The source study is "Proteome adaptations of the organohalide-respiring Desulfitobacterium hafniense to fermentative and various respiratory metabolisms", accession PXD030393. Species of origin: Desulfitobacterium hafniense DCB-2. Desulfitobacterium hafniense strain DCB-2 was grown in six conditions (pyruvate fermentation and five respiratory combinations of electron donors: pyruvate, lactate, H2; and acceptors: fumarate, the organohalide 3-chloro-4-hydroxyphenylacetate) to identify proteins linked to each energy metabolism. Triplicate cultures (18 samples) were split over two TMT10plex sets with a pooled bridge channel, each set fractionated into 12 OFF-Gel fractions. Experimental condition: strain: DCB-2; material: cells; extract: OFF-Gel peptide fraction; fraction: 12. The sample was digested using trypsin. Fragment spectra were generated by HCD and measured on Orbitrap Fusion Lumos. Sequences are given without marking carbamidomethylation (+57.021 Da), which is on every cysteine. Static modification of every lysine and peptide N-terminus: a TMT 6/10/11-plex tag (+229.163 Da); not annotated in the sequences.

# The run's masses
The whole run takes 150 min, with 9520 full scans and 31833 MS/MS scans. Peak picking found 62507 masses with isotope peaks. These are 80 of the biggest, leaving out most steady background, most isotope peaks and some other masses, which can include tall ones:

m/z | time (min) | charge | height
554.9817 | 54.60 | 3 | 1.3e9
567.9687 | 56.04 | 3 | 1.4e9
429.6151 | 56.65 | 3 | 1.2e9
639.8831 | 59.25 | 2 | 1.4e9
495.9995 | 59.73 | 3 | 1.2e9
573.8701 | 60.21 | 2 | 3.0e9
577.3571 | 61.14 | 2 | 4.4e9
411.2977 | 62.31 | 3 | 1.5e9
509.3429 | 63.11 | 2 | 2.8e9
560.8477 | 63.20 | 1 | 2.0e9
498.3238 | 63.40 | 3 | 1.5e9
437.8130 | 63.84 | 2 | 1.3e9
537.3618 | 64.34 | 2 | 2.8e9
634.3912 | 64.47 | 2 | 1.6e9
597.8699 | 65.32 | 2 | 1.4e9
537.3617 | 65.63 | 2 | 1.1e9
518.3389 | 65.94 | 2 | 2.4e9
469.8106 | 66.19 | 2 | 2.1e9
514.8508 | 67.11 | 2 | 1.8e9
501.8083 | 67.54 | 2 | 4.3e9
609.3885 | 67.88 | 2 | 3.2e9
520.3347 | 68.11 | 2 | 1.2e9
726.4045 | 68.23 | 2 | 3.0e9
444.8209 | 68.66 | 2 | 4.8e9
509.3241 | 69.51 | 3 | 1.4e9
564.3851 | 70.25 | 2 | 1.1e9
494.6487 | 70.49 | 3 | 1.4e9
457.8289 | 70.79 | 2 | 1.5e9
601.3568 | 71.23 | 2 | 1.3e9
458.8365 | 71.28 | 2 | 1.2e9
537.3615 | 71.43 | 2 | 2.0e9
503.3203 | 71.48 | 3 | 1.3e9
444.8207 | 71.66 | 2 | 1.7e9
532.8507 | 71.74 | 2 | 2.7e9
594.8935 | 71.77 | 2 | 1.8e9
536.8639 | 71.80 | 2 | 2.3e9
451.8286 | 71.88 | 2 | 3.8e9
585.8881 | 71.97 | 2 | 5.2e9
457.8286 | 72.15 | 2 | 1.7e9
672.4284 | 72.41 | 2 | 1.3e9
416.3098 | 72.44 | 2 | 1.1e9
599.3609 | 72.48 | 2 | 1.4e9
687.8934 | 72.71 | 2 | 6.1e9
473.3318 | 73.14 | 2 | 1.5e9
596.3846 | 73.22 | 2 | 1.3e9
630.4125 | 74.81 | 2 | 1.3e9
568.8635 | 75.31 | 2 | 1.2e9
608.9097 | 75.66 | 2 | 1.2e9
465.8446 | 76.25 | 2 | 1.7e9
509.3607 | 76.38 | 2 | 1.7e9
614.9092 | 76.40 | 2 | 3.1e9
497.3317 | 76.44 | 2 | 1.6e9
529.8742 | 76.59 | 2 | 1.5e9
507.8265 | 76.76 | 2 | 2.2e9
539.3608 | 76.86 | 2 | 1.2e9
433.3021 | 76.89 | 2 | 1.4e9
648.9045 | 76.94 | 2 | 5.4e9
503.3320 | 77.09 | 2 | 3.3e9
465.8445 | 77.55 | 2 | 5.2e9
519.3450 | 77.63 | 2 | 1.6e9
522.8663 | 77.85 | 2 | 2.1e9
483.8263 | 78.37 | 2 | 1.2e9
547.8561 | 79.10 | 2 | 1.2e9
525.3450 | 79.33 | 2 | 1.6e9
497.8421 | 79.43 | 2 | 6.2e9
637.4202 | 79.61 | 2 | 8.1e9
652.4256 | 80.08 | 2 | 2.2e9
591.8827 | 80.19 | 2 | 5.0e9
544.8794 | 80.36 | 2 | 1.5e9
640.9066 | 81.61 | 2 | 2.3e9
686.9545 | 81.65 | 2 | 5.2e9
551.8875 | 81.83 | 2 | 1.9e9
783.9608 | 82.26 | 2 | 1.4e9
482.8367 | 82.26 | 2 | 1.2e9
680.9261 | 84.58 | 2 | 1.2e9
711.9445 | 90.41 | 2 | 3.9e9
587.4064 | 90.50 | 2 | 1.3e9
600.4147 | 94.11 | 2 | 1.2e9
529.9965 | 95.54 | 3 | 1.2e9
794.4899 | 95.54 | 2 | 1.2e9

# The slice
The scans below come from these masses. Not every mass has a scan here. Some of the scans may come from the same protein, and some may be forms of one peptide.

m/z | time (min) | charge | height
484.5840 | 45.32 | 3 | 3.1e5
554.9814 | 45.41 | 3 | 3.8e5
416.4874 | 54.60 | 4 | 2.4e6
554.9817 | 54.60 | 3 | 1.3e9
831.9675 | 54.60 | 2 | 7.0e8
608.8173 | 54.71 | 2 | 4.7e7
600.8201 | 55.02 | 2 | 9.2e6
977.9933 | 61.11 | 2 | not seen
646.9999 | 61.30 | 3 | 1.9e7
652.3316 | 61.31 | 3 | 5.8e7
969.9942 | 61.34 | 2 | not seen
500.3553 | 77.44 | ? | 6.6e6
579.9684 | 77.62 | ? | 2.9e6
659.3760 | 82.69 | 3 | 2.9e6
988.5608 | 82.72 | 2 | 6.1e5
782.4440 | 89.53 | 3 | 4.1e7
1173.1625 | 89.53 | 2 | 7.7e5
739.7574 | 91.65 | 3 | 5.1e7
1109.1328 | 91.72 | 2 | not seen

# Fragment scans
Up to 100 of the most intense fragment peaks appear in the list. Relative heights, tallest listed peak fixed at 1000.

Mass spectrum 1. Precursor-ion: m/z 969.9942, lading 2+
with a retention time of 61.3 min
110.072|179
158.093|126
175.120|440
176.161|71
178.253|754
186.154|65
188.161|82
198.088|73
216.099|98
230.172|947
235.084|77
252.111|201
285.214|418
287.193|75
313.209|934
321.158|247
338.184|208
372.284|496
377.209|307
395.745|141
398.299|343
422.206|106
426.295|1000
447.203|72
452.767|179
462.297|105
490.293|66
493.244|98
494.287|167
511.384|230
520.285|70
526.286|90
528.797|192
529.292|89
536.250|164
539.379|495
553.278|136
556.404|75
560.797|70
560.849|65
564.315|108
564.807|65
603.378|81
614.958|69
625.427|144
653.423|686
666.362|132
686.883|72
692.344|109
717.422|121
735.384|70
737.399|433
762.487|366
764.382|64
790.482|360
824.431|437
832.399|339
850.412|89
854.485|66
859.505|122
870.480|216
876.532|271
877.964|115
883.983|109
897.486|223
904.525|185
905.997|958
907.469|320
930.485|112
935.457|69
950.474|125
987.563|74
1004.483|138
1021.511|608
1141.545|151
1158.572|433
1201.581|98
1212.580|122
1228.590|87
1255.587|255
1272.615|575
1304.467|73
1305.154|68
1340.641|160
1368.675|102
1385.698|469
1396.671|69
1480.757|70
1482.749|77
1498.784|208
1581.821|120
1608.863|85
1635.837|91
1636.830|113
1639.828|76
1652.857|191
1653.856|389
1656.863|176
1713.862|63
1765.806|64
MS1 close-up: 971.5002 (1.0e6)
Proposed peptide: M[Oxidation]IINHNM[Oxidation]SAINTYR, almost certain
Source protein: Flagellin (Dhaf_4189, B8FTV4)
Ion assignments: y1 175.120; y2 338.184; y4 553.278; y5 666.362; y6 737.399; y7 824.431; b1 377.209; b2 490.293; b3 603.378; b4 717.422; b5 854.485; y1-NH3 158.093; y2-NH3 321.158; y3-NH3 422.206; y4-NH3 536.250; y8-CH4SO 907.469; y9-CH4SO 1021.511; y10-CH4SO 1158.572; y11-CH4SO 1272.615; y12-CH4SO 1385.698; y13-CH4SO 1498.784; b2-CH4SO 426.295; b3-CH4SO 539.379; b4-CH4SO 653.423; b5-CH4SO 790.482; b6-CH4SO 904.525; b11-H2O 1482.749; a2 462.297; immonium H 110.072; cleaved tag 230.172

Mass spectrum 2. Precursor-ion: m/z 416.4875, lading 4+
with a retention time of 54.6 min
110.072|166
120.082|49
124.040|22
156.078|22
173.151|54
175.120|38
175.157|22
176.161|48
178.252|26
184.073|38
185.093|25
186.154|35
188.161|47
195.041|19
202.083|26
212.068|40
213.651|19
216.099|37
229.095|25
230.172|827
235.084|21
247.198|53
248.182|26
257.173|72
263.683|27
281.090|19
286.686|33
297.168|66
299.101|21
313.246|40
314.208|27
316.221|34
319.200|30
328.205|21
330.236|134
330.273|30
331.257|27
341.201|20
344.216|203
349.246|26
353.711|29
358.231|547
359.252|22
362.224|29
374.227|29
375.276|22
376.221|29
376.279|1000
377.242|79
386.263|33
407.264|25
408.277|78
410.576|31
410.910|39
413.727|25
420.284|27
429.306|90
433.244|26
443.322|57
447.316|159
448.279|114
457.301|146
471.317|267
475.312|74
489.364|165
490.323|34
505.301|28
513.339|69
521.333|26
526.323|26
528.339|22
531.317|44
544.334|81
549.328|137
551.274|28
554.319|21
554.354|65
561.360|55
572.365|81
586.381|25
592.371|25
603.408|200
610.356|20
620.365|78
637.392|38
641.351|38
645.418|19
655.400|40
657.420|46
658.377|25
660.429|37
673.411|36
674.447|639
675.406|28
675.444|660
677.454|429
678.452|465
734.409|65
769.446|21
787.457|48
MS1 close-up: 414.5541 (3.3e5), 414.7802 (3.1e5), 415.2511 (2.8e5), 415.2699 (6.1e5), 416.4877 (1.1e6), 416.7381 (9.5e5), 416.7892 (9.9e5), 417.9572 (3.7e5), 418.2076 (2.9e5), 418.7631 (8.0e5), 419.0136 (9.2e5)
Proposed peptide: QLTTNNSNNAK, almost certain
Source protein: Flagellin (Dhaf_4189, B8FTV4)
Ion assignments: y1 376.279; y2 447.316; y3 561.360; y4 675.406; b1 358.231; b2 471.317; b3 572.365; b4 673.411; b5 787.457; y1-NH3 359.252; y2-H2O 429.306; y3-NH3 544.334; y4-NH3 658.377; b3-H2O 554.354; b4-H2O 655.400; b5-H2O 769.446; a1 330.236; a2 443.322; a4 645.418; cleaved tag 230.172

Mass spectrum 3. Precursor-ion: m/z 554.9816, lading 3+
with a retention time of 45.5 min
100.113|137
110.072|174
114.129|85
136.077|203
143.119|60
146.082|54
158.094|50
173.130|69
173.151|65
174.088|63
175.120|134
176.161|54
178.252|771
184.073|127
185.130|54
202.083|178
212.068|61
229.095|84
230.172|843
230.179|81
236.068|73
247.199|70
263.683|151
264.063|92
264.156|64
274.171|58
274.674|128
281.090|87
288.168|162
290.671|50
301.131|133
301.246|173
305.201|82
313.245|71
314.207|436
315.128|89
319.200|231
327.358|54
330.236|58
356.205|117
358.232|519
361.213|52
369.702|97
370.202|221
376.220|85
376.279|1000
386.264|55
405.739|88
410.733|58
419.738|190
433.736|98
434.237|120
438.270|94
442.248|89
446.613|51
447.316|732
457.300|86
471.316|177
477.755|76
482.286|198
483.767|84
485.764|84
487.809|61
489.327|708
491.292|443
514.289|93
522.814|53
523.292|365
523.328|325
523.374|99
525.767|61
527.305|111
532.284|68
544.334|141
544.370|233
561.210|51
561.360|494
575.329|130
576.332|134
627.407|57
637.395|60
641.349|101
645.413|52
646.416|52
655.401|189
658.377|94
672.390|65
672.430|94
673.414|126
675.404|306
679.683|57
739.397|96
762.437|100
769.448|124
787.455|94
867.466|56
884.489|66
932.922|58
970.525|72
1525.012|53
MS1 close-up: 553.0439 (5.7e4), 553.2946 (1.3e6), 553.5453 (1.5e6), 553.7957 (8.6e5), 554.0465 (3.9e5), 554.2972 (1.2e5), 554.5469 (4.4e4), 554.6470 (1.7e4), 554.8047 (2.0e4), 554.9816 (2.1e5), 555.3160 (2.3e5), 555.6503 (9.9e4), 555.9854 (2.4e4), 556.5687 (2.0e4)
The same neutral mass as scan 2, at another charge, but 9 min earlier. Recurring here: scan 2's b1, b2, b4, b5, y1, y2, y3 and y4.
Proposed peptide: QLTTNNSNNAK, almost certain
Source protein: Flagellin (Dhaf_4189, B8FTV4)
Ion assignments: y1 376.279; y2 447.316; y3 561.360; y4 675.404; y5 762.437; b1 358.232; b2 471.316; b4 673.414; b5 787.455; y3-NH3 544.334; y4-NH3 658.377; b4-H2O 655.401; b5-H2O 769.448; b7-H2O 970.525; a1 330.236; a3 544.370; cleaved tag 230.172

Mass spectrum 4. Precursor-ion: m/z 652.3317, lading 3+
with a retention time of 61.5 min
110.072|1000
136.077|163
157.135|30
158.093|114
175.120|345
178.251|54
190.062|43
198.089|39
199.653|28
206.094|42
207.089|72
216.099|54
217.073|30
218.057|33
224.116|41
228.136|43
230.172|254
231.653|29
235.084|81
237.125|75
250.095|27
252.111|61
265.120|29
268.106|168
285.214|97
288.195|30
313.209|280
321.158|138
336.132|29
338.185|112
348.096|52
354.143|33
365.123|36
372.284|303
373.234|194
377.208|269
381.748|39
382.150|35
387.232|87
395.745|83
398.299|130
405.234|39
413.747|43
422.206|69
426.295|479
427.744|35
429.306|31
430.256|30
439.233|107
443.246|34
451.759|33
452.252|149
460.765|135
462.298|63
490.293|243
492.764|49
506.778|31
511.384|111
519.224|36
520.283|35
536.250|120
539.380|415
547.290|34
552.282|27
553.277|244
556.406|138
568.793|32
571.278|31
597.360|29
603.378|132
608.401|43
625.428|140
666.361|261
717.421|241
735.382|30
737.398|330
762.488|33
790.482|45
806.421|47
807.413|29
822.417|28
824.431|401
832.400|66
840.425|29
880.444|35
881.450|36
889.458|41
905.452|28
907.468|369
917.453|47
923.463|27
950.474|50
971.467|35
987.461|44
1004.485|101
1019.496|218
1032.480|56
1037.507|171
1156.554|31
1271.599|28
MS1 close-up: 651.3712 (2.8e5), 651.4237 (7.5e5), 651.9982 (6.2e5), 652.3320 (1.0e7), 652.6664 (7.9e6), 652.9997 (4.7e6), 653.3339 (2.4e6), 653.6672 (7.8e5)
Against scan 1, the neutral mass is about 16.00 Da heavier. The peaks in common include that scan's b3, b4, y1, y2, y4, y5, y6 and y7.
Proposed peptide: M[Oxidation]IINHNM[Dioxidation]SAINTYR, highly likely
Source protein: Flagellin (Dhaf_4189, B8FTV4)
Ion assignments: y1 175.120; y2 338.185; y3 439.233; y4 553.277; y5 666.361; y6 737.398; y7 824.431; y8 987.461; b1 377.208; b2 490.293; b3 603.378; b4 717.421; b5 2+ 427.744; y1-NH3 158.093; y2-NH3 321.158; y3-NH3 422.206; y4-NH3 536.250; y7-H2O 806.421; y7-NH3 807.413; b2-CH4SO 426.295; b3-CH4SO 539.380; b5-CH4SO 790.482; a2 462.298; int NT-H2O 198.089; int NT 216.099; int NH-CO 224.116; int IN 228.136; int TY-CO 237.125; int NH 252.111; int TY 265.120; immonium H 110.072; immonium Y 136.077; cleaved tag 230.172

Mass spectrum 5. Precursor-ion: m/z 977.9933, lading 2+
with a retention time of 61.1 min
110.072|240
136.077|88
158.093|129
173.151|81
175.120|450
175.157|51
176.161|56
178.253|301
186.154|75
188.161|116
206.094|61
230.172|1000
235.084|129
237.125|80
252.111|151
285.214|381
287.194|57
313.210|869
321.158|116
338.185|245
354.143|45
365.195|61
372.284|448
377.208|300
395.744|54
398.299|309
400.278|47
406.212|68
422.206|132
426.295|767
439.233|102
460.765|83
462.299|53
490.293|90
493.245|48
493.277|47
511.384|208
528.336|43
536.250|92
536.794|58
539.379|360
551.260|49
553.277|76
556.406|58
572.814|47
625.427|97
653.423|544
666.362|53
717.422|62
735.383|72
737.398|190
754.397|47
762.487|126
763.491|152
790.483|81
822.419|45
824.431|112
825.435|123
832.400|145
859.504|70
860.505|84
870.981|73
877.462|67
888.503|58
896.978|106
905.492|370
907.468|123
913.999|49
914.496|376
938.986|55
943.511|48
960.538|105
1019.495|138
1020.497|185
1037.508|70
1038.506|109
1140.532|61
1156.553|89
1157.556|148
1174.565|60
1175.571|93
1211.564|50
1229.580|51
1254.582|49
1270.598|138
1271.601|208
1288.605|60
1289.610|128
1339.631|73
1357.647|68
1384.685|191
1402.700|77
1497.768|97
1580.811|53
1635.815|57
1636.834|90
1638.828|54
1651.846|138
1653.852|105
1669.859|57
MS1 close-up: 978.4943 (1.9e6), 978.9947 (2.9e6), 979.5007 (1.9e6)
The same neutral mass as scan 4, in a different charge state and at about the same time. Recurring here: that scan's b4, y1, y2, y3, y4, y5, y6 and y7.
Proposed peptide: M[Oxidation]IINHNM[Dioxidation]SAINTYR, highly likely
Source protein: Flagellin (Dhaf_4189, B8FTV4)
Ion assignments: y1 175.120; y2 338.185; y3 439.233; y4 553.277; y5 666.362; y6 737.398; y7 824.431; y9 2+ 551.260; b1 377.208; b2 490.293; b4 717.422; b10 1402.700; y1-NH3 158.093; y2-NH3 321.158; y3-NH3 422.206; y4-NH3 536.250; b2-CH4SO 426.295; b3-CH4SO 539.379; b4-CH4SO 653.423; b5-CH4SO 790.483; a2 462.299; int INH 365.195; immonium H 110.072; immonium Y 136.077; cleaved tag 230.172

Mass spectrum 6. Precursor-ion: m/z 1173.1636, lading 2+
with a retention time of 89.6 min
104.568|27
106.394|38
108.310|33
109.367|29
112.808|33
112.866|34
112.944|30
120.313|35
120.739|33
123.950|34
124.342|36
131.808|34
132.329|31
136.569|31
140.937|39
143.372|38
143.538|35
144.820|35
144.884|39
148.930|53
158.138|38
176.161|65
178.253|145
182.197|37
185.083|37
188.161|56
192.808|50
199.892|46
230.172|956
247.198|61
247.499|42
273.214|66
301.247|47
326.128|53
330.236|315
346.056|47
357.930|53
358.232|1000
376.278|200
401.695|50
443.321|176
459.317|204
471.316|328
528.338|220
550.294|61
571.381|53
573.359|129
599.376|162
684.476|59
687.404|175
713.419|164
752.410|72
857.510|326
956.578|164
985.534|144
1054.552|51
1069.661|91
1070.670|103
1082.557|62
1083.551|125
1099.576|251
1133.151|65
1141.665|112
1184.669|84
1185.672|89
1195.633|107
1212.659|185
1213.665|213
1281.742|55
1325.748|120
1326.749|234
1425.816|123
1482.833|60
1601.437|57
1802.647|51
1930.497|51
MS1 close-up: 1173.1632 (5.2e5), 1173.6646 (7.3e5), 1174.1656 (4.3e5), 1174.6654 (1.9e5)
Proposed peptide: QIGANSGQNILVGINNM[Oxidation]K, almost certain
Source protein: Flagellin (Dhaf_4189, B8FTV4)
Ion assignments: y1 376.278; b1 358.232; b2 471.316; b3 528.338; b4 599.376; b5 713.419; b8 985.534; b9 1099.576; b10 1212.659; b11 1325.748; y2-CH4SO 459.317; y3-CH4SO 573.359; y4-CH4SO 687.404; y6-CH4SO 857.510; y7-CH4SO 956.578; y8-CH4SO 1069.661; b9-NH3 1082.557; b10-NH3 1195.633; a1 330.236; a2 443.321; a4 571.381; a10 1184.669; cleaved tag 230.172; y8-CH4SO isotope 1070.670; a10 isotope 1185.672; b10 isotope 1213.665

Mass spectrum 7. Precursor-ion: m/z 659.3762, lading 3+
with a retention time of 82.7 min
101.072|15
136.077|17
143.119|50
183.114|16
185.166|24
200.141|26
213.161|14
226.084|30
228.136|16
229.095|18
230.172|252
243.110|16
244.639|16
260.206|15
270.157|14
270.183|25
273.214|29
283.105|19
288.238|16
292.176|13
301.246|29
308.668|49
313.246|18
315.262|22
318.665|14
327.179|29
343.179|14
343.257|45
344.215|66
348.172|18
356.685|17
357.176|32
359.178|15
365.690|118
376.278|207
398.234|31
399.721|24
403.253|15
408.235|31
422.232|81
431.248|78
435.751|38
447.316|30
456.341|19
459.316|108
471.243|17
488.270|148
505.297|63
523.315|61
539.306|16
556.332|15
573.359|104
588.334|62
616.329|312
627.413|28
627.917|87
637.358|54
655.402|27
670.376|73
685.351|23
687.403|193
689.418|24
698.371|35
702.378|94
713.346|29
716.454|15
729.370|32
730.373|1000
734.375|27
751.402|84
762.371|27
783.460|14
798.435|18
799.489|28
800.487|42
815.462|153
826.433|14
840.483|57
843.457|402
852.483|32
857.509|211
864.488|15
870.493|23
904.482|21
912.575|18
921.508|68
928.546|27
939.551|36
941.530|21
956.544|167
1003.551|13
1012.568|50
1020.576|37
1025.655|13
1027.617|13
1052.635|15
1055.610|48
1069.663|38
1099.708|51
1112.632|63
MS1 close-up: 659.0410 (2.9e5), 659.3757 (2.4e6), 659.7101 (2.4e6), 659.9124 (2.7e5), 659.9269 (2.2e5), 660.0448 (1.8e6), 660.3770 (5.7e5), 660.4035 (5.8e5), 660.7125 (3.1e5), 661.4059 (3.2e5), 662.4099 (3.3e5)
Compared with scan 6, this peptide measures about 369.21 Da lighter. Recurring here: that scan's y1. Shifted by that mass: that scan's b5 to 344.215 (b1 here), b8 to 616.329 (b4 here), b9 to 730.373 (b5 here), b10 to 843.457 (b6 here), b11 to 956.544 (b7 here).
Proposed peptide: NSGQNILVGINNM[Oxidation]K, almost certain
Source protein: Flagellin (Dhaf_4189, B8FTV4)
Ion assignments: y1 376.278; y2 523.315; y3 637.358; y4 751.402; y5 864.488; y6 921.508; y7 1020.576; b1 344.215; b2 431.248; b3 488.270; b4 616.329; b5 730.373; b6 843.457; b7 956.544; b8 1055.610; b9 1112.632; y2-CH4SO 459.316; y3-CH4SO 573.359; y4-CH4SO 687.403; y4-NH3 734.375; y5-CH4SO 800.487; y6-CH4SO 857.509; y6-NH3 904.482; y7-NH3 1003.551; y8-CH4SO 1069.663; b3-NH3 471.243; b5-NH3 713.346; b6-NH3 826.433; a2 403.253; a4 588.334; a5 702.378; a6 815.462; a7 928.546; a8 1027.617; int LV-CO 185.166; int NI-CO 200.141; int LV 213.161; int NI 228.136; int NN 229.095; int QN 243.110; int LVG 270.183; immonium Q 101.072; cleaved tag 230.172

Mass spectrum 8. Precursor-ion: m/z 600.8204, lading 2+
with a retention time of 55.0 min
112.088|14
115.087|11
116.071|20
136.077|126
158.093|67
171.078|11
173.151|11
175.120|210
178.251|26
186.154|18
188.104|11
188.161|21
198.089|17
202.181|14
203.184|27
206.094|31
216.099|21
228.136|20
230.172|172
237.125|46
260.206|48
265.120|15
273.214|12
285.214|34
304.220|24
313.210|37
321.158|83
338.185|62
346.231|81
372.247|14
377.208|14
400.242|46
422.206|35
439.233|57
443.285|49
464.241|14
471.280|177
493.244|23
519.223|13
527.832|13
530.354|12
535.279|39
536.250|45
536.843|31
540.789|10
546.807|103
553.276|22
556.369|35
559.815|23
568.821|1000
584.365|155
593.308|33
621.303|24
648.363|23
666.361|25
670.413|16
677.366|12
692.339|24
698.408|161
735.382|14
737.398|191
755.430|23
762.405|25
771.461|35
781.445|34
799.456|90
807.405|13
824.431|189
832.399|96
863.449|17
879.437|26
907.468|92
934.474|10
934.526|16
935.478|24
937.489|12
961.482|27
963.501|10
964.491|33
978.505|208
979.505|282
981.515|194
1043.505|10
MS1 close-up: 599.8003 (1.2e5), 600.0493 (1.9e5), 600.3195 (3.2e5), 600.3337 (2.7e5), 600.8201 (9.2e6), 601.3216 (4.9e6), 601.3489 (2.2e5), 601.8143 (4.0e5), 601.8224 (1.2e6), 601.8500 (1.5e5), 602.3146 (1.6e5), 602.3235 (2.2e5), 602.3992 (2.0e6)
Relative to scan 1, the neutral mass is about 738.35 Da lighter. Shared peaks include scan 1's b1, y1, y2, y4, y5, y6 and y7.
Proposed peptide: M[Oxidation]SAINTYR, almost certain
Source protein: Flagellin (Dhaf_4189, B8FTV4)
Ion assignments: y1 175.120; y2 338.185; y3 439.233; y4 553.276; y5 666.361; y6 737.398; y7 824.431; b1 377.208; b2 464.241; b3 535.279; b4 648.363; b5 762.405; b6 863.449; y1-NH3 158.093; y2-NH3 321.158; y3-NH3 422.206; y4-NH3 536.250; y7-NH3 807.405; b2-CH4SO 400.242; b3-CH4SO 471.280; b4-CH4SO 584.365; b5-CH4SO 698.408; b6-CH4SO 799.456; precursor-CH4SO 2+ 568.821; immonium R-NH3 112.088; immonium Y 136.077; cleaved tag 230.172

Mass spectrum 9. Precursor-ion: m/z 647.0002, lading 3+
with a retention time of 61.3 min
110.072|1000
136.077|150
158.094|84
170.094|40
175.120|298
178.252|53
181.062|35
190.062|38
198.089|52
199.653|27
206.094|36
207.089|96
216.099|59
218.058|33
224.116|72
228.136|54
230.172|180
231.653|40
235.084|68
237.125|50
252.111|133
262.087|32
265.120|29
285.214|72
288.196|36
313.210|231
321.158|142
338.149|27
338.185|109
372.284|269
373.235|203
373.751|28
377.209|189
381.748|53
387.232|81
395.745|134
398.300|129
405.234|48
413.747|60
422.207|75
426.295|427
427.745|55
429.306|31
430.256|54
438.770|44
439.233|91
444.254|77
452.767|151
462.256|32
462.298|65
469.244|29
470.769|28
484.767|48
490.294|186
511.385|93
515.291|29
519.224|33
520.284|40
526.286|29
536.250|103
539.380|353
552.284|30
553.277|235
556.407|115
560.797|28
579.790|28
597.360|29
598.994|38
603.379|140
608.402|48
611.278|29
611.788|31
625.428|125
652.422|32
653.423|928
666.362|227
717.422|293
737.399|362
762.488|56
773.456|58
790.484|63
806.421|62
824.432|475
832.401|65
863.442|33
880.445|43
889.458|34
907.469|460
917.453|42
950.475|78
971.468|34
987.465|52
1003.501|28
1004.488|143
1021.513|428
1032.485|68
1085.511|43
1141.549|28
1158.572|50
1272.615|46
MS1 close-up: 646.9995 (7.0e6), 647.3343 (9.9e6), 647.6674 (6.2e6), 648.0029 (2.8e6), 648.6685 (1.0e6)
Same neutral mass as scan 1, in a different charge state and at about the same time. The peaks in common include that scan's b3, b4, y1, y2, y4, y5, y6 and y7.
Proposed peptide: M[Oxidation]IINHNM[Oxidation]SAINTYR, almost certain
Source protein: Flagellin (Dhaf_4189, B8FTV4)
Ion assignments: y1 175.120; y2 338.185; y3 439.233; y4 553.277; y5 666.362; y6 737.399; y7 824.432; y8 971.468; y9 1085.511; y10 2+ 611.788; b1 377.209; b2 490.294; b3 603.379; b4 717.422; b5 2+ 427.745; b6 2+ 484.767; y1-NH3 158.094; y2-NH3 321.158; y3-NH3 422.207; y4-NH3 536.250; y7-H2O 806.421; y8-CH4SO 907.469; y9-CH4SO 1021.513; y10-CH4SO 1158.572; y10-CH4SO 2+ 579.790; y11-CH4SO 1272.615; b2-CH4SO 426.295; b3-CH4SO 539.380; b4-CH4SO 653.423; b5-CH4SO 790.484; a2 462.298; immonium H 110.072; immonium Y 136.077; cleaved tag 230.172

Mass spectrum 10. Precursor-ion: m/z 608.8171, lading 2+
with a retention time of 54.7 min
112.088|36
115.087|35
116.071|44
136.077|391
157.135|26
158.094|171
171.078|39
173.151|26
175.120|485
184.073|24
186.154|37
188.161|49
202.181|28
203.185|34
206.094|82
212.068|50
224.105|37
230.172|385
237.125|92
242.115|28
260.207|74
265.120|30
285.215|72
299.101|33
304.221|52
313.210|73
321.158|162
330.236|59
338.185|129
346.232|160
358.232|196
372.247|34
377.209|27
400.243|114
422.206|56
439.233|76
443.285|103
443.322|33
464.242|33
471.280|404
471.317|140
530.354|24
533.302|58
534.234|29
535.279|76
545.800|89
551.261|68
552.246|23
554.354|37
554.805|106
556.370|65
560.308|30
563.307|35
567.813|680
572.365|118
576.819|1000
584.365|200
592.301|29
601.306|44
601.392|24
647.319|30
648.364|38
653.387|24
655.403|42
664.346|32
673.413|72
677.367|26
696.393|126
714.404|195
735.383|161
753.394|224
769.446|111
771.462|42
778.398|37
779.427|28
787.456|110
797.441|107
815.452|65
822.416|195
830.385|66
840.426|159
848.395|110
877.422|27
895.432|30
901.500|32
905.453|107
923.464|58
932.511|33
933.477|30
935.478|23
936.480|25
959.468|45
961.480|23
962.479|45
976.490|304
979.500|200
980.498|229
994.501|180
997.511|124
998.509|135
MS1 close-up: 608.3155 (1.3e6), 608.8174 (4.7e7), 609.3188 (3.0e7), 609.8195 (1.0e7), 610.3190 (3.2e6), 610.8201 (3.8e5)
Relative to scan 8, the neutral mass is about 15.99 Da heavier. Shared peaks include that scan's y1, y2 and y3. Moved by the same mass: that scan's b4 to 664.346, b5 to 778.398.
Proposed peptide: M[Dioxidation]SAINTYR, more likely than not
Source protein: Flagellin (Dhaf_4189, B8FTV4), if the peptide is right
Ion assignments: y1 175.120; y2 338.185; y3 439.233; b4 664.346; b5 778.398; y1-NH3 158.094; y2-NH3 321.158; y3-NH3 422.206; immonium R-NH3 112.088; immonium Y 136.077; cleaved tag 230.172

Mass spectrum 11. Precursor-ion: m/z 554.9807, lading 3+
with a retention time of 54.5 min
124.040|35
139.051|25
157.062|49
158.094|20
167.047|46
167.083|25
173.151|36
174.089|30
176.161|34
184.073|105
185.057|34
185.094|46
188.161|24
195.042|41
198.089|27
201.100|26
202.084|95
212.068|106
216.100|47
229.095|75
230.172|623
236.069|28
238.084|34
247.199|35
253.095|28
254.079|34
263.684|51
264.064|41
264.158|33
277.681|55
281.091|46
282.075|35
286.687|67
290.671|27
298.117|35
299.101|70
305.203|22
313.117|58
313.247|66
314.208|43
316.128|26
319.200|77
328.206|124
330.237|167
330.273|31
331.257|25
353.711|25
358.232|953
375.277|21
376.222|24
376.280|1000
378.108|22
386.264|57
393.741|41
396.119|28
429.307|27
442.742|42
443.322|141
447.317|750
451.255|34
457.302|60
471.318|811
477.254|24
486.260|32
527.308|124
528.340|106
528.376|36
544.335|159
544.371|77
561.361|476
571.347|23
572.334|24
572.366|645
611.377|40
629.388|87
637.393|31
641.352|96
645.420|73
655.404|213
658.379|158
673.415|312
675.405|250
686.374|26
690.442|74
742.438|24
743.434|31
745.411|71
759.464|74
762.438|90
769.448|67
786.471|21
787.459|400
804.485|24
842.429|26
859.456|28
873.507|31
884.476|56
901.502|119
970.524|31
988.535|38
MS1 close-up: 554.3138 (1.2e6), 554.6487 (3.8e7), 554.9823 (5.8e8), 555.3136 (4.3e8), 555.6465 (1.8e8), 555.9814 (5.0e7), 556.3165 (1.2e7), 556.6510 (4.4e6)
Same neutral mass as scan 2, at another charge and at about the same time. Shared peaks include that scan's b2, b3, b4, b5, y1, y2, y3 and y4.
Proposed peptide: QLTTNNSNNAK, almost certain
Source protein: Flagellin (Dhaf_4189, B8FTV4)
Ion assignments: y1 376.280; y2 447.317; y3 561.361; y4 675.405; y5 762.438; b1 358.232; b2 471.318; b3 572.366; b4 673.415; b5 787.459; b6 901.502; b7 988.535; y2-H2O 429.307; y3-NH3 544.335; y4-NH3 658.379; y5-NH3 745.411; y6-NH3 859.456; b4-H2O 655.404; b5-H2O 769.448; b6-NH3 884.476; b7-H2O 970.524; a1 330.237; a2 443.322; a3 544.371; a4 645.420; a5 759.464; a6 873.507; int NS-CO 174.089; int NS-H2O 184.073; int TN-H2O 198.089; int NN-CO 201.100; int NS 202.084; int TN 216.100; int NN 229.095; int NNS-H2O 298.117; int NNS 316.128; cleaved tag 230.172

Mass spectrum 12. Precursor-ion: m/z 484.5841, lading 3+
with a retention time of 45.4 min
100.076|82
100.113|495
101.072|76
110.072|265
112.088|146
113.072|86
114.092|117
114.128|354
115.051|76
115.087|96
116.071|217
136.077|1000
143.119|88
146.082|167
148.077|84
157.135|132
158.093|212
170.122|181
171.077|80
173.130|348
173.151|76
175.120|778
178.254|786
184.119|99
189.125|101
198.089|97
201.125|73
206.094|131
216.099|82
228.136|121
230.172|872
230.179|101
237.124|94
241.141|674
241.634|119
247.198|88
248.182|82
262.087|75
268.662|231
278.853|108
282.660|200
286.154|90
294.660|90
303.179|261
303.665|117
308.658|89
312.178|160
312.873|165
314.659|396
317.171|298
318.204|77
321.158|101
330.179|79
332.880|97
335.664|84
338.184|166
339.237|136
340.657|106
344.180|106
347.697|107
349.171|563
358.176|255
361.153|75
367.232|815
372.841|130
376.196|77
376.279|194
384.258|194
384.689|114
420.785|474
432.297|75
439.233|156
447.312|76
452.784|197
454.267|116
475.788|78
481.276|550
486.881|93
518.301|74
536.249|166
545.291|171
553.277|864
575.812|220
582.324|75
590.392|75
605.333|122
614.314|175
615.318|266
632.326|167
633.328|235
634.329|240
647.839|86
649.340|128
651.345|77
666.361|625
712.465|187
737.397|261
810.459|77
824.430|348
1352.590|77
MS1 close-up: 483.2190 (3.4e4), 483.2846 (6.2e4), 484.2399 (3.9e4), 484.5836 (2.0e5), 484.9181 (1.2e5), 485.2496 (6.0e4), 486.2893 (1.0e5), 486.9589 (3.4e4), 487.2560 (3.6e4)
Compared with scan 8, this peptide measures about 251.10 Da heavier. Shared peaks include that scan's y1, y2, y3, y4, y5, y6 and y7.
Proposed peptide: HNM[Oxidation]SAINTYR, almost certain
Source protein: Flagellin (Dhaf_4189, B8FTV4)
Ion assignments: y1 175.120; y2 338.184; y3 439.233; y4 553.277; y5 666.361; y6 737.397; y7 824.430; b1 367.232; b1 2+ 184.119; b2 481.276; b2 2+ 241.141; b3 2+ 314.659; b4 2+ 358.176; y1-NH3 158.093; y2-NH3 321.158; y4-NH3 536.249; y5-NH3 649.340; b4-CH4SO 651.345; b4-H2O 2+ 349.171; b5-H2O 2+ 384.689; a1 339.237; int NT-H2O 198.089; int NT 216.099; int IN 228.136; int NM[Oxidation] 262.087; immonium H 110.072; immonium R-NH3 112.088; immonium Y 136.077; cleaved tag 230.172

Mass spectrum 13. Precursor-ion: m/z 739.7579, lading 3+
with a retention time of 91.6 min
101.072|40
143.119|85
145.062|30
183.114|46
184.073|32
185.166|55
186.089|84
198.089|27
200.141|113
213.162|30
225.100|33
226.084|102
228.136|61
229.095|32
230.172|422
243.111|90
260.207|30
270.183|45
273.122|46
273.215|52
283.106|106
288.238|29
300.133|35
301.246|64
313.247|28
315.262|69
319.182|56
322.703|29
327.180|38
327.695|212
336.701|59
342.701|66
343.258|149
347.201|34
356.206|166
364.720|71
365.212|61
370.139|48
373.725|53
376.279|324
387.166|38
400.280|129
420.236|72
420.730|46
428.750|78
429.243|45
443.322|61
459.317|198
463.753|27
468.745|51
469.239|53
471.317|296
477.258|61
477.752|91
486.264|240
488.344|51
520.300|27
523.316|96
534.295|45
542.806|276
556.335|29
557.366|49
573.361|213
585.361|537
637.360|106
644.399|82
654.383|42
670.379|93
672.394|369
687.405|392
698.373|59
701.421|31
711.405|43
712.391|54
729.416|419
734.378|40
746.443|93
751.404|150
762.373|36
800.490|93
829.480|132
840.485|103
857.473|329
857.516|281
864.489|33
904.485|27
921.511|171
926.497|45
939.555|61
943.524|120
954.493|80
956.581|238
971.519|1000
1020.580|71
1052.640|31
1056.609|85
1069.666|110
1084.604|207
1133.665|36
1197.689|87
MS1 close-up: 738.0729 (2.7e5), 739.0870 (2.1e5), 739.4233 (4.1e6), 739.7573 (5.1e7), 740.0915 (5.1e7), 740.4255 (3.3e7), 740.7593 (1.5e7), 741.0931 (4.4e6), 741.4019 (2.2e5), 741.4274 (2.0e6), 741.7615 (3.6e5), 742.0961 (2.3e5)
Against scan 6, this peptide measures about 128.06 Da lighter. Recurring here: scan 6's y1. Shifted by that mass: scan 6's b2 to 343.258 (b1 here), b3 to 400.280 (b2 here), b4 to 471.317 (b3 here), b5 to 585.361 (b4 here), b8 to 857.473 (b7 here).
Proposed peptide: IGANSGQNILVGINNM[Oxidation]K, almost certain
Source protein: Flagellin (Dhaf_4189, B8FTV4)
Ion assignments: y1 376.279; y2 523.316; y3 637.360; y3 2+ 319.182; y4 751.404; y5 864.489; y6 921.511; y7 1020.580; y8 1133.665; b1 343.258; b2 400.280; b3 471.317; b4 585.361; b5 672.394; b6 729.416; b7 857.473; b8 971.519; b9 1084.604; b10 1197.689; y2-CH4SO 459.317; y3-CH4SO 573.361; y4-CH4SO 687.405; y4-NH3 734.378; y5-CH4SO 800.490; y6-CH4SO 857.516; y6-NH3 904.485; y7-CH4SO 956.581; y8-CH4SO 1069.666; b5-H2O 654.383; b6-H2O 711.405; b6-NH3 712.391; b8-NH3 954.493; a1 315.262; a3 443.322; a4 557.366; a5 644.399; a6 701.421; a7 829.480; a8 943.524; a9 1056.609; int SG 145.062; int LV-CO 185.166; int AN 186.089; int NI-CO 200.141; int LV 213.162; int NI 228.136; int NN 229.095; int QN 243.111; int LVG 270.183; int ANS 273.122; int GQN 300.133; int NSGQ 387.166; immonium Q 101.072; cleaved tag 230.172

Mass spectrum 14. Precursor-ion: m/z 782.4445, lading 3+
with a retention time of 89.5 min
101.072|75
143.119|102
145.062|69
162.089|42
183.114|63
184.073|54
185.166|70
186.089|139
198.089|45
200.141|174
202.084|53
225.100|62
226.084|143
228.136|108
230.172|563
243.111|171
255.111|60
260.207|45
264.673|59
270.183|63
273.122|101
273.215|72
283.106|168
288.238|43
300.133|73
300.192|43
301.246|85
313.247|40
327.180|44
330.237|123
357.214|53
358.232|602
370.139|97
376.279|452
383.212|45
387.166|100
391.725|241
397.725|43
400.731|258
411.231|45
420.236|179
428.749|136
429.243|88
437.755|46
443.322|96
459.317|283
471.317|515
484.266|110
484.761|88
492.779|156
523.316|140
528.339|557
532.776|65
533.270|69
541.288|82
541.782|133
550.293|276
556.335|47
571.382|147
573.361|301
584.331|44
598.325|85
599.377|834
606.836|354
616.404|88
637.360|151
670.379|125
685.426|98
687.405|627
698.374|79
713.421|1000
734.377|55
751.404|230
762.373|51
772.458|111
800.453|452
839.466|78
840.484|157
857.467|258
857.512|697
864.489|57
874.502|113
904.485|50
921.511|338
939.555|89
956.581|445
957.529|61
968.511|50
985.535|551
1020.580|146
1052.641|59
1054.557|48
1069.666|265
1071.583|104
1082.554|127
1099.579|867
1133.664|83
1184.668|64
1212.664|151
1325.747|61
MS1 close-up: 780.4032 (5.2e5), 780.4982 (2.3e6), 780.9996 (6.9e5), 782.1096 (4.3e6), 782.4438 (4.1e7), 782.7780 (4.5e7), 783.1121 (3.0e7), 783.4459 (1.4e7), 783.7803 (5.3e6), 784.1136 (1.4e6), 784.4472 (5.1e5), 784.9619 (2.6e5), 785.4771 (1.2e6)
The same neutral mass as scan 6, at another charge and at about the same time. Recurring here: scan 6's b3, b4, b5, b8, b9, b10, b11 and y1.
Proposed peptide: QIGANSGQNILVGINNM[Oxidation]K, almost certain
Source protein: Flagellin (Dhaf_4189, B8FTV4)
Ion assignments: y1 376.279; y2 523.316; y3 637.360; y4 751.404; y5 864.489; y6 921.511; y7 1020.580; y8 1133.664; b1 358.232; b2 471.317; b3 528.339; b4 599.377; b5 713.421; b6 800.453; b8 985.535; b9 1099.579; b10 1212.664; b11 1325.747; y2-CH4SO 459.317; y3-CH4SO 573.361; y4-CH4SO 687.405; y4-NH3 734.377; y6-CH4SO 857.512; y6-NH3 904.485; y7-CH4SO 956.581; y8-CH4SO 1069.666; b7-H2O 839.466; b8-NH3 968.511; b9-NH3 1082.554; a1 330.237; a2 443.322; a4 571.382; a5 685.426; a6 772.458; a9 1071.583; a10 1184.668; int SG 145.062; int NS-H2O 184.073; int AN 186.089; int NI-CO 200.141; int NS 202.084; int NI 228.136; int QN 243.111; int ANS-H2O 255.111; int LVG 270.183; int ANS 273.122; int GQN 300.133; int NSGQ 387.166; immonium Q 101.072; cleaved tag 230.172

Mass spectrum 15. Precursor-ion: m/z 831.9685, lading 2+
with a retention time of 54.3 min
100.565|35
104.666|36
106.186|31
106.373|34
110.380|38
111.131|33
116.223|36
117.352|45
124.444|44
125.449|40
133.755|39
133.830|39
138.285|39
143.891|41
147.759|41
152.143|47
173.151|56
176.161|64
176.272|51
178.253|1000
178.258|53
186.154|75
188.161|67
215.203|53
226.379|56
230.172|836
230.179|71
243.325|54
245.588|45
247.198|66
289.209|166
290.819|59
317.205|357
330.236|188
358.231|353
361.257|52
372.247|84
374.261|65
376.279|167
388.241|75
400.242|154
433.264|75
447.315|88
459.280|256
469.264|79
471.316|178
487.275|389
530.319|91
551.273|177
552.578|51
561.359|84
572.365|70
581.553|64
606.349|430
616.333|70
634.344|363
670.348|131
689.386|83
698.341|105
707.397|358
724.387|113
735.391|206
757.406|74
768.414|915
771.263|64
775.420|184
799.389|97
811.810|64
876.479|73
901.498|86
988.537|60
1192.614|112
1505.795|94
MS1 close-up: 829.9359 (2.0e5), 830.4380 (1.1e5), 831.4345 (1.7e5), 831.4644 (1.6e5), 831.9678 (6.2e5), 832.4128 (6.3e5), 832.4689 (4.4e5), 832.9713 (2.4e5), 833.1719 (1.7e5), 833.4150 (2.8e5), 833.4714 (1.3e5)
Same neutral mass as scan 3, at another charge, but 9 min later. Recurring here: that scan's b1, b2, y1, y2 and y3.
Proposed peptide: QLTTNNSNNAK, highly likely
Source protein: Flagellin (Dhaf_4189, B8FTV4)
Ion assignments: y1 376.279; y2 447.315; y3 561.359; y6 876.479; y9 1192.614; b1 358.231; b2 471.316; b3 572.365; b6 901.498; b7 988.537; a1 330.236; cleaved tag 230.172

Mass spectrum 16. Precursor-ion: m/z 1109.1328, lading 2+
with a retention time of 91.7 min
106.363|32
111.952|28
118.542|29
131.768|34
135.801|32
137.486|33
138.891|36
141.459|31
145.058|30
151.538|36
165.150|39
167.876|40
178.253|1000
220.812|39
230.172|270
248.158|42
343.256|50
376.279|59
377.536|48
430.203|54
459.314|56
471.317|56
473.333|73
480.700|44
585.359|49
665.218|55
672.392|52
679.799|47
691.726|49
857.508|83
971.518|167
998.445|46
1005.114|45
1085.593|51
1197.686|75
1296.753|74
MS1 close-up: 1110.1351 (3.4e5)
The same neutral mass as scan 13, in a different charge state and at about the same time. Recurring here: that scan's b1, b3, b4, b5, b8, b10 and y1.
Proposed peptide: IGANSGQNILVGINNM[Oxidation]K, almost certain
Source protein: Flagellin (Dhaf_4189, B8FTV4)
Ion assignments: y1 376.279; b1 343.256; b3 471.317; b4 585.359; b5 672.392; b8 971.518; b10 1197.686; b11 1296.753; y2-CH4SO 459.314; y6-CH4SO 857.508; cleaved tag 230.172

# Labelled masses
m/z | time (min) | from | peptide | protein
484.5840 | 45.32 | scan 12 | HNM[Oxidation]SAINTYR | Flagellin (B8FTV4)
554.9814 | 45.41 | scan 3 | QLTTNNSNNAK | Flagellin (B8FTV4)
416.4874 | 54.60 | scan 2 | QLTTNNSNNAK | Flagellin (B8FTV4)
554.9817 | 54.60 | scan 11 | QLTTNNSNNAK | Flagellin (B8FTV4)
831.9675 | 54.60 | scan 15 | QLTTNNSNNAK | Flagellin (B8FTV4)
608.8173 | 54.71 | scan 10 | M[Dioxidation]SAINTYR (uncertain) | Flagellin (B8FTV4), if the peptide is right
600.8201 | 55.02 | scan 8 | M[Oxidation]SAINTYR | Flagellin (B8FTV4)
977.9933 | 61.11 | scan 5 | M[Oxidation]IINHNM[Dioxidation]SAINTYR | Flagellin (B8FTV4)
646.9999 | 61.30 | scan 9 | M[Oxidation]IINHNM[Oxidation]SAINTYR | Flagellin (B8FTV4)
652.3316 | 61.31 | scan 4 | M[Oxidation]IINHNM[Dioxidation]SAINTYR | Flagellin (B8FTV4)
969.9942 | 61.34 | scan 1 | M[Oxidation]IINHNM[Oxidation]SAINTYR | Flagellin (B8FTV4)
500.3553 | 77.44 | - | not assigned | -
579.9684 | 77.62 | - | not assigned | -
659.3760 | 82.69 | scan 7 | NSGQNILVGINNM[Oxidation]K | Flagellin (B8FTV4)
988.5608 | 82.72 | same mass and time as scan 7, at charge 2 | NSGQNILVGINNM[Oxidation]K | Flagellin (B8FTV4)
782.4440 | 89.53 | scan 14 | QIGANSGQNILVGINNM[Oxidation]K | Flagellin (B8FTV4)
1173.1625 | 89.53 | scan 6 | QIGANSGQNILVGINNM[Oxidation]K | Flagellin (B8FTV4)
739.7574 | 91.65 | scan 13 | IGANSGQNILVGINNM[Oxidation]K | Flagellin (B8FTV4)
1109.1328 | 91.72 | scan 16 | IGANSGQNILVGINNM[Oxidation]K | Flagellin (B8FTV4)

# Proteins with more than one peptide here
- Scans 1, 2, 3, 4, 5, 6, 7, 8, 9, 11, 12, 13, 14, 15 and 16: 7 peptides of Flagellin (Dhaf_4189, B8FTV4). These scans cover residues 1-25 and 256-273 of its 385 residues. Scan 10 may belong here too.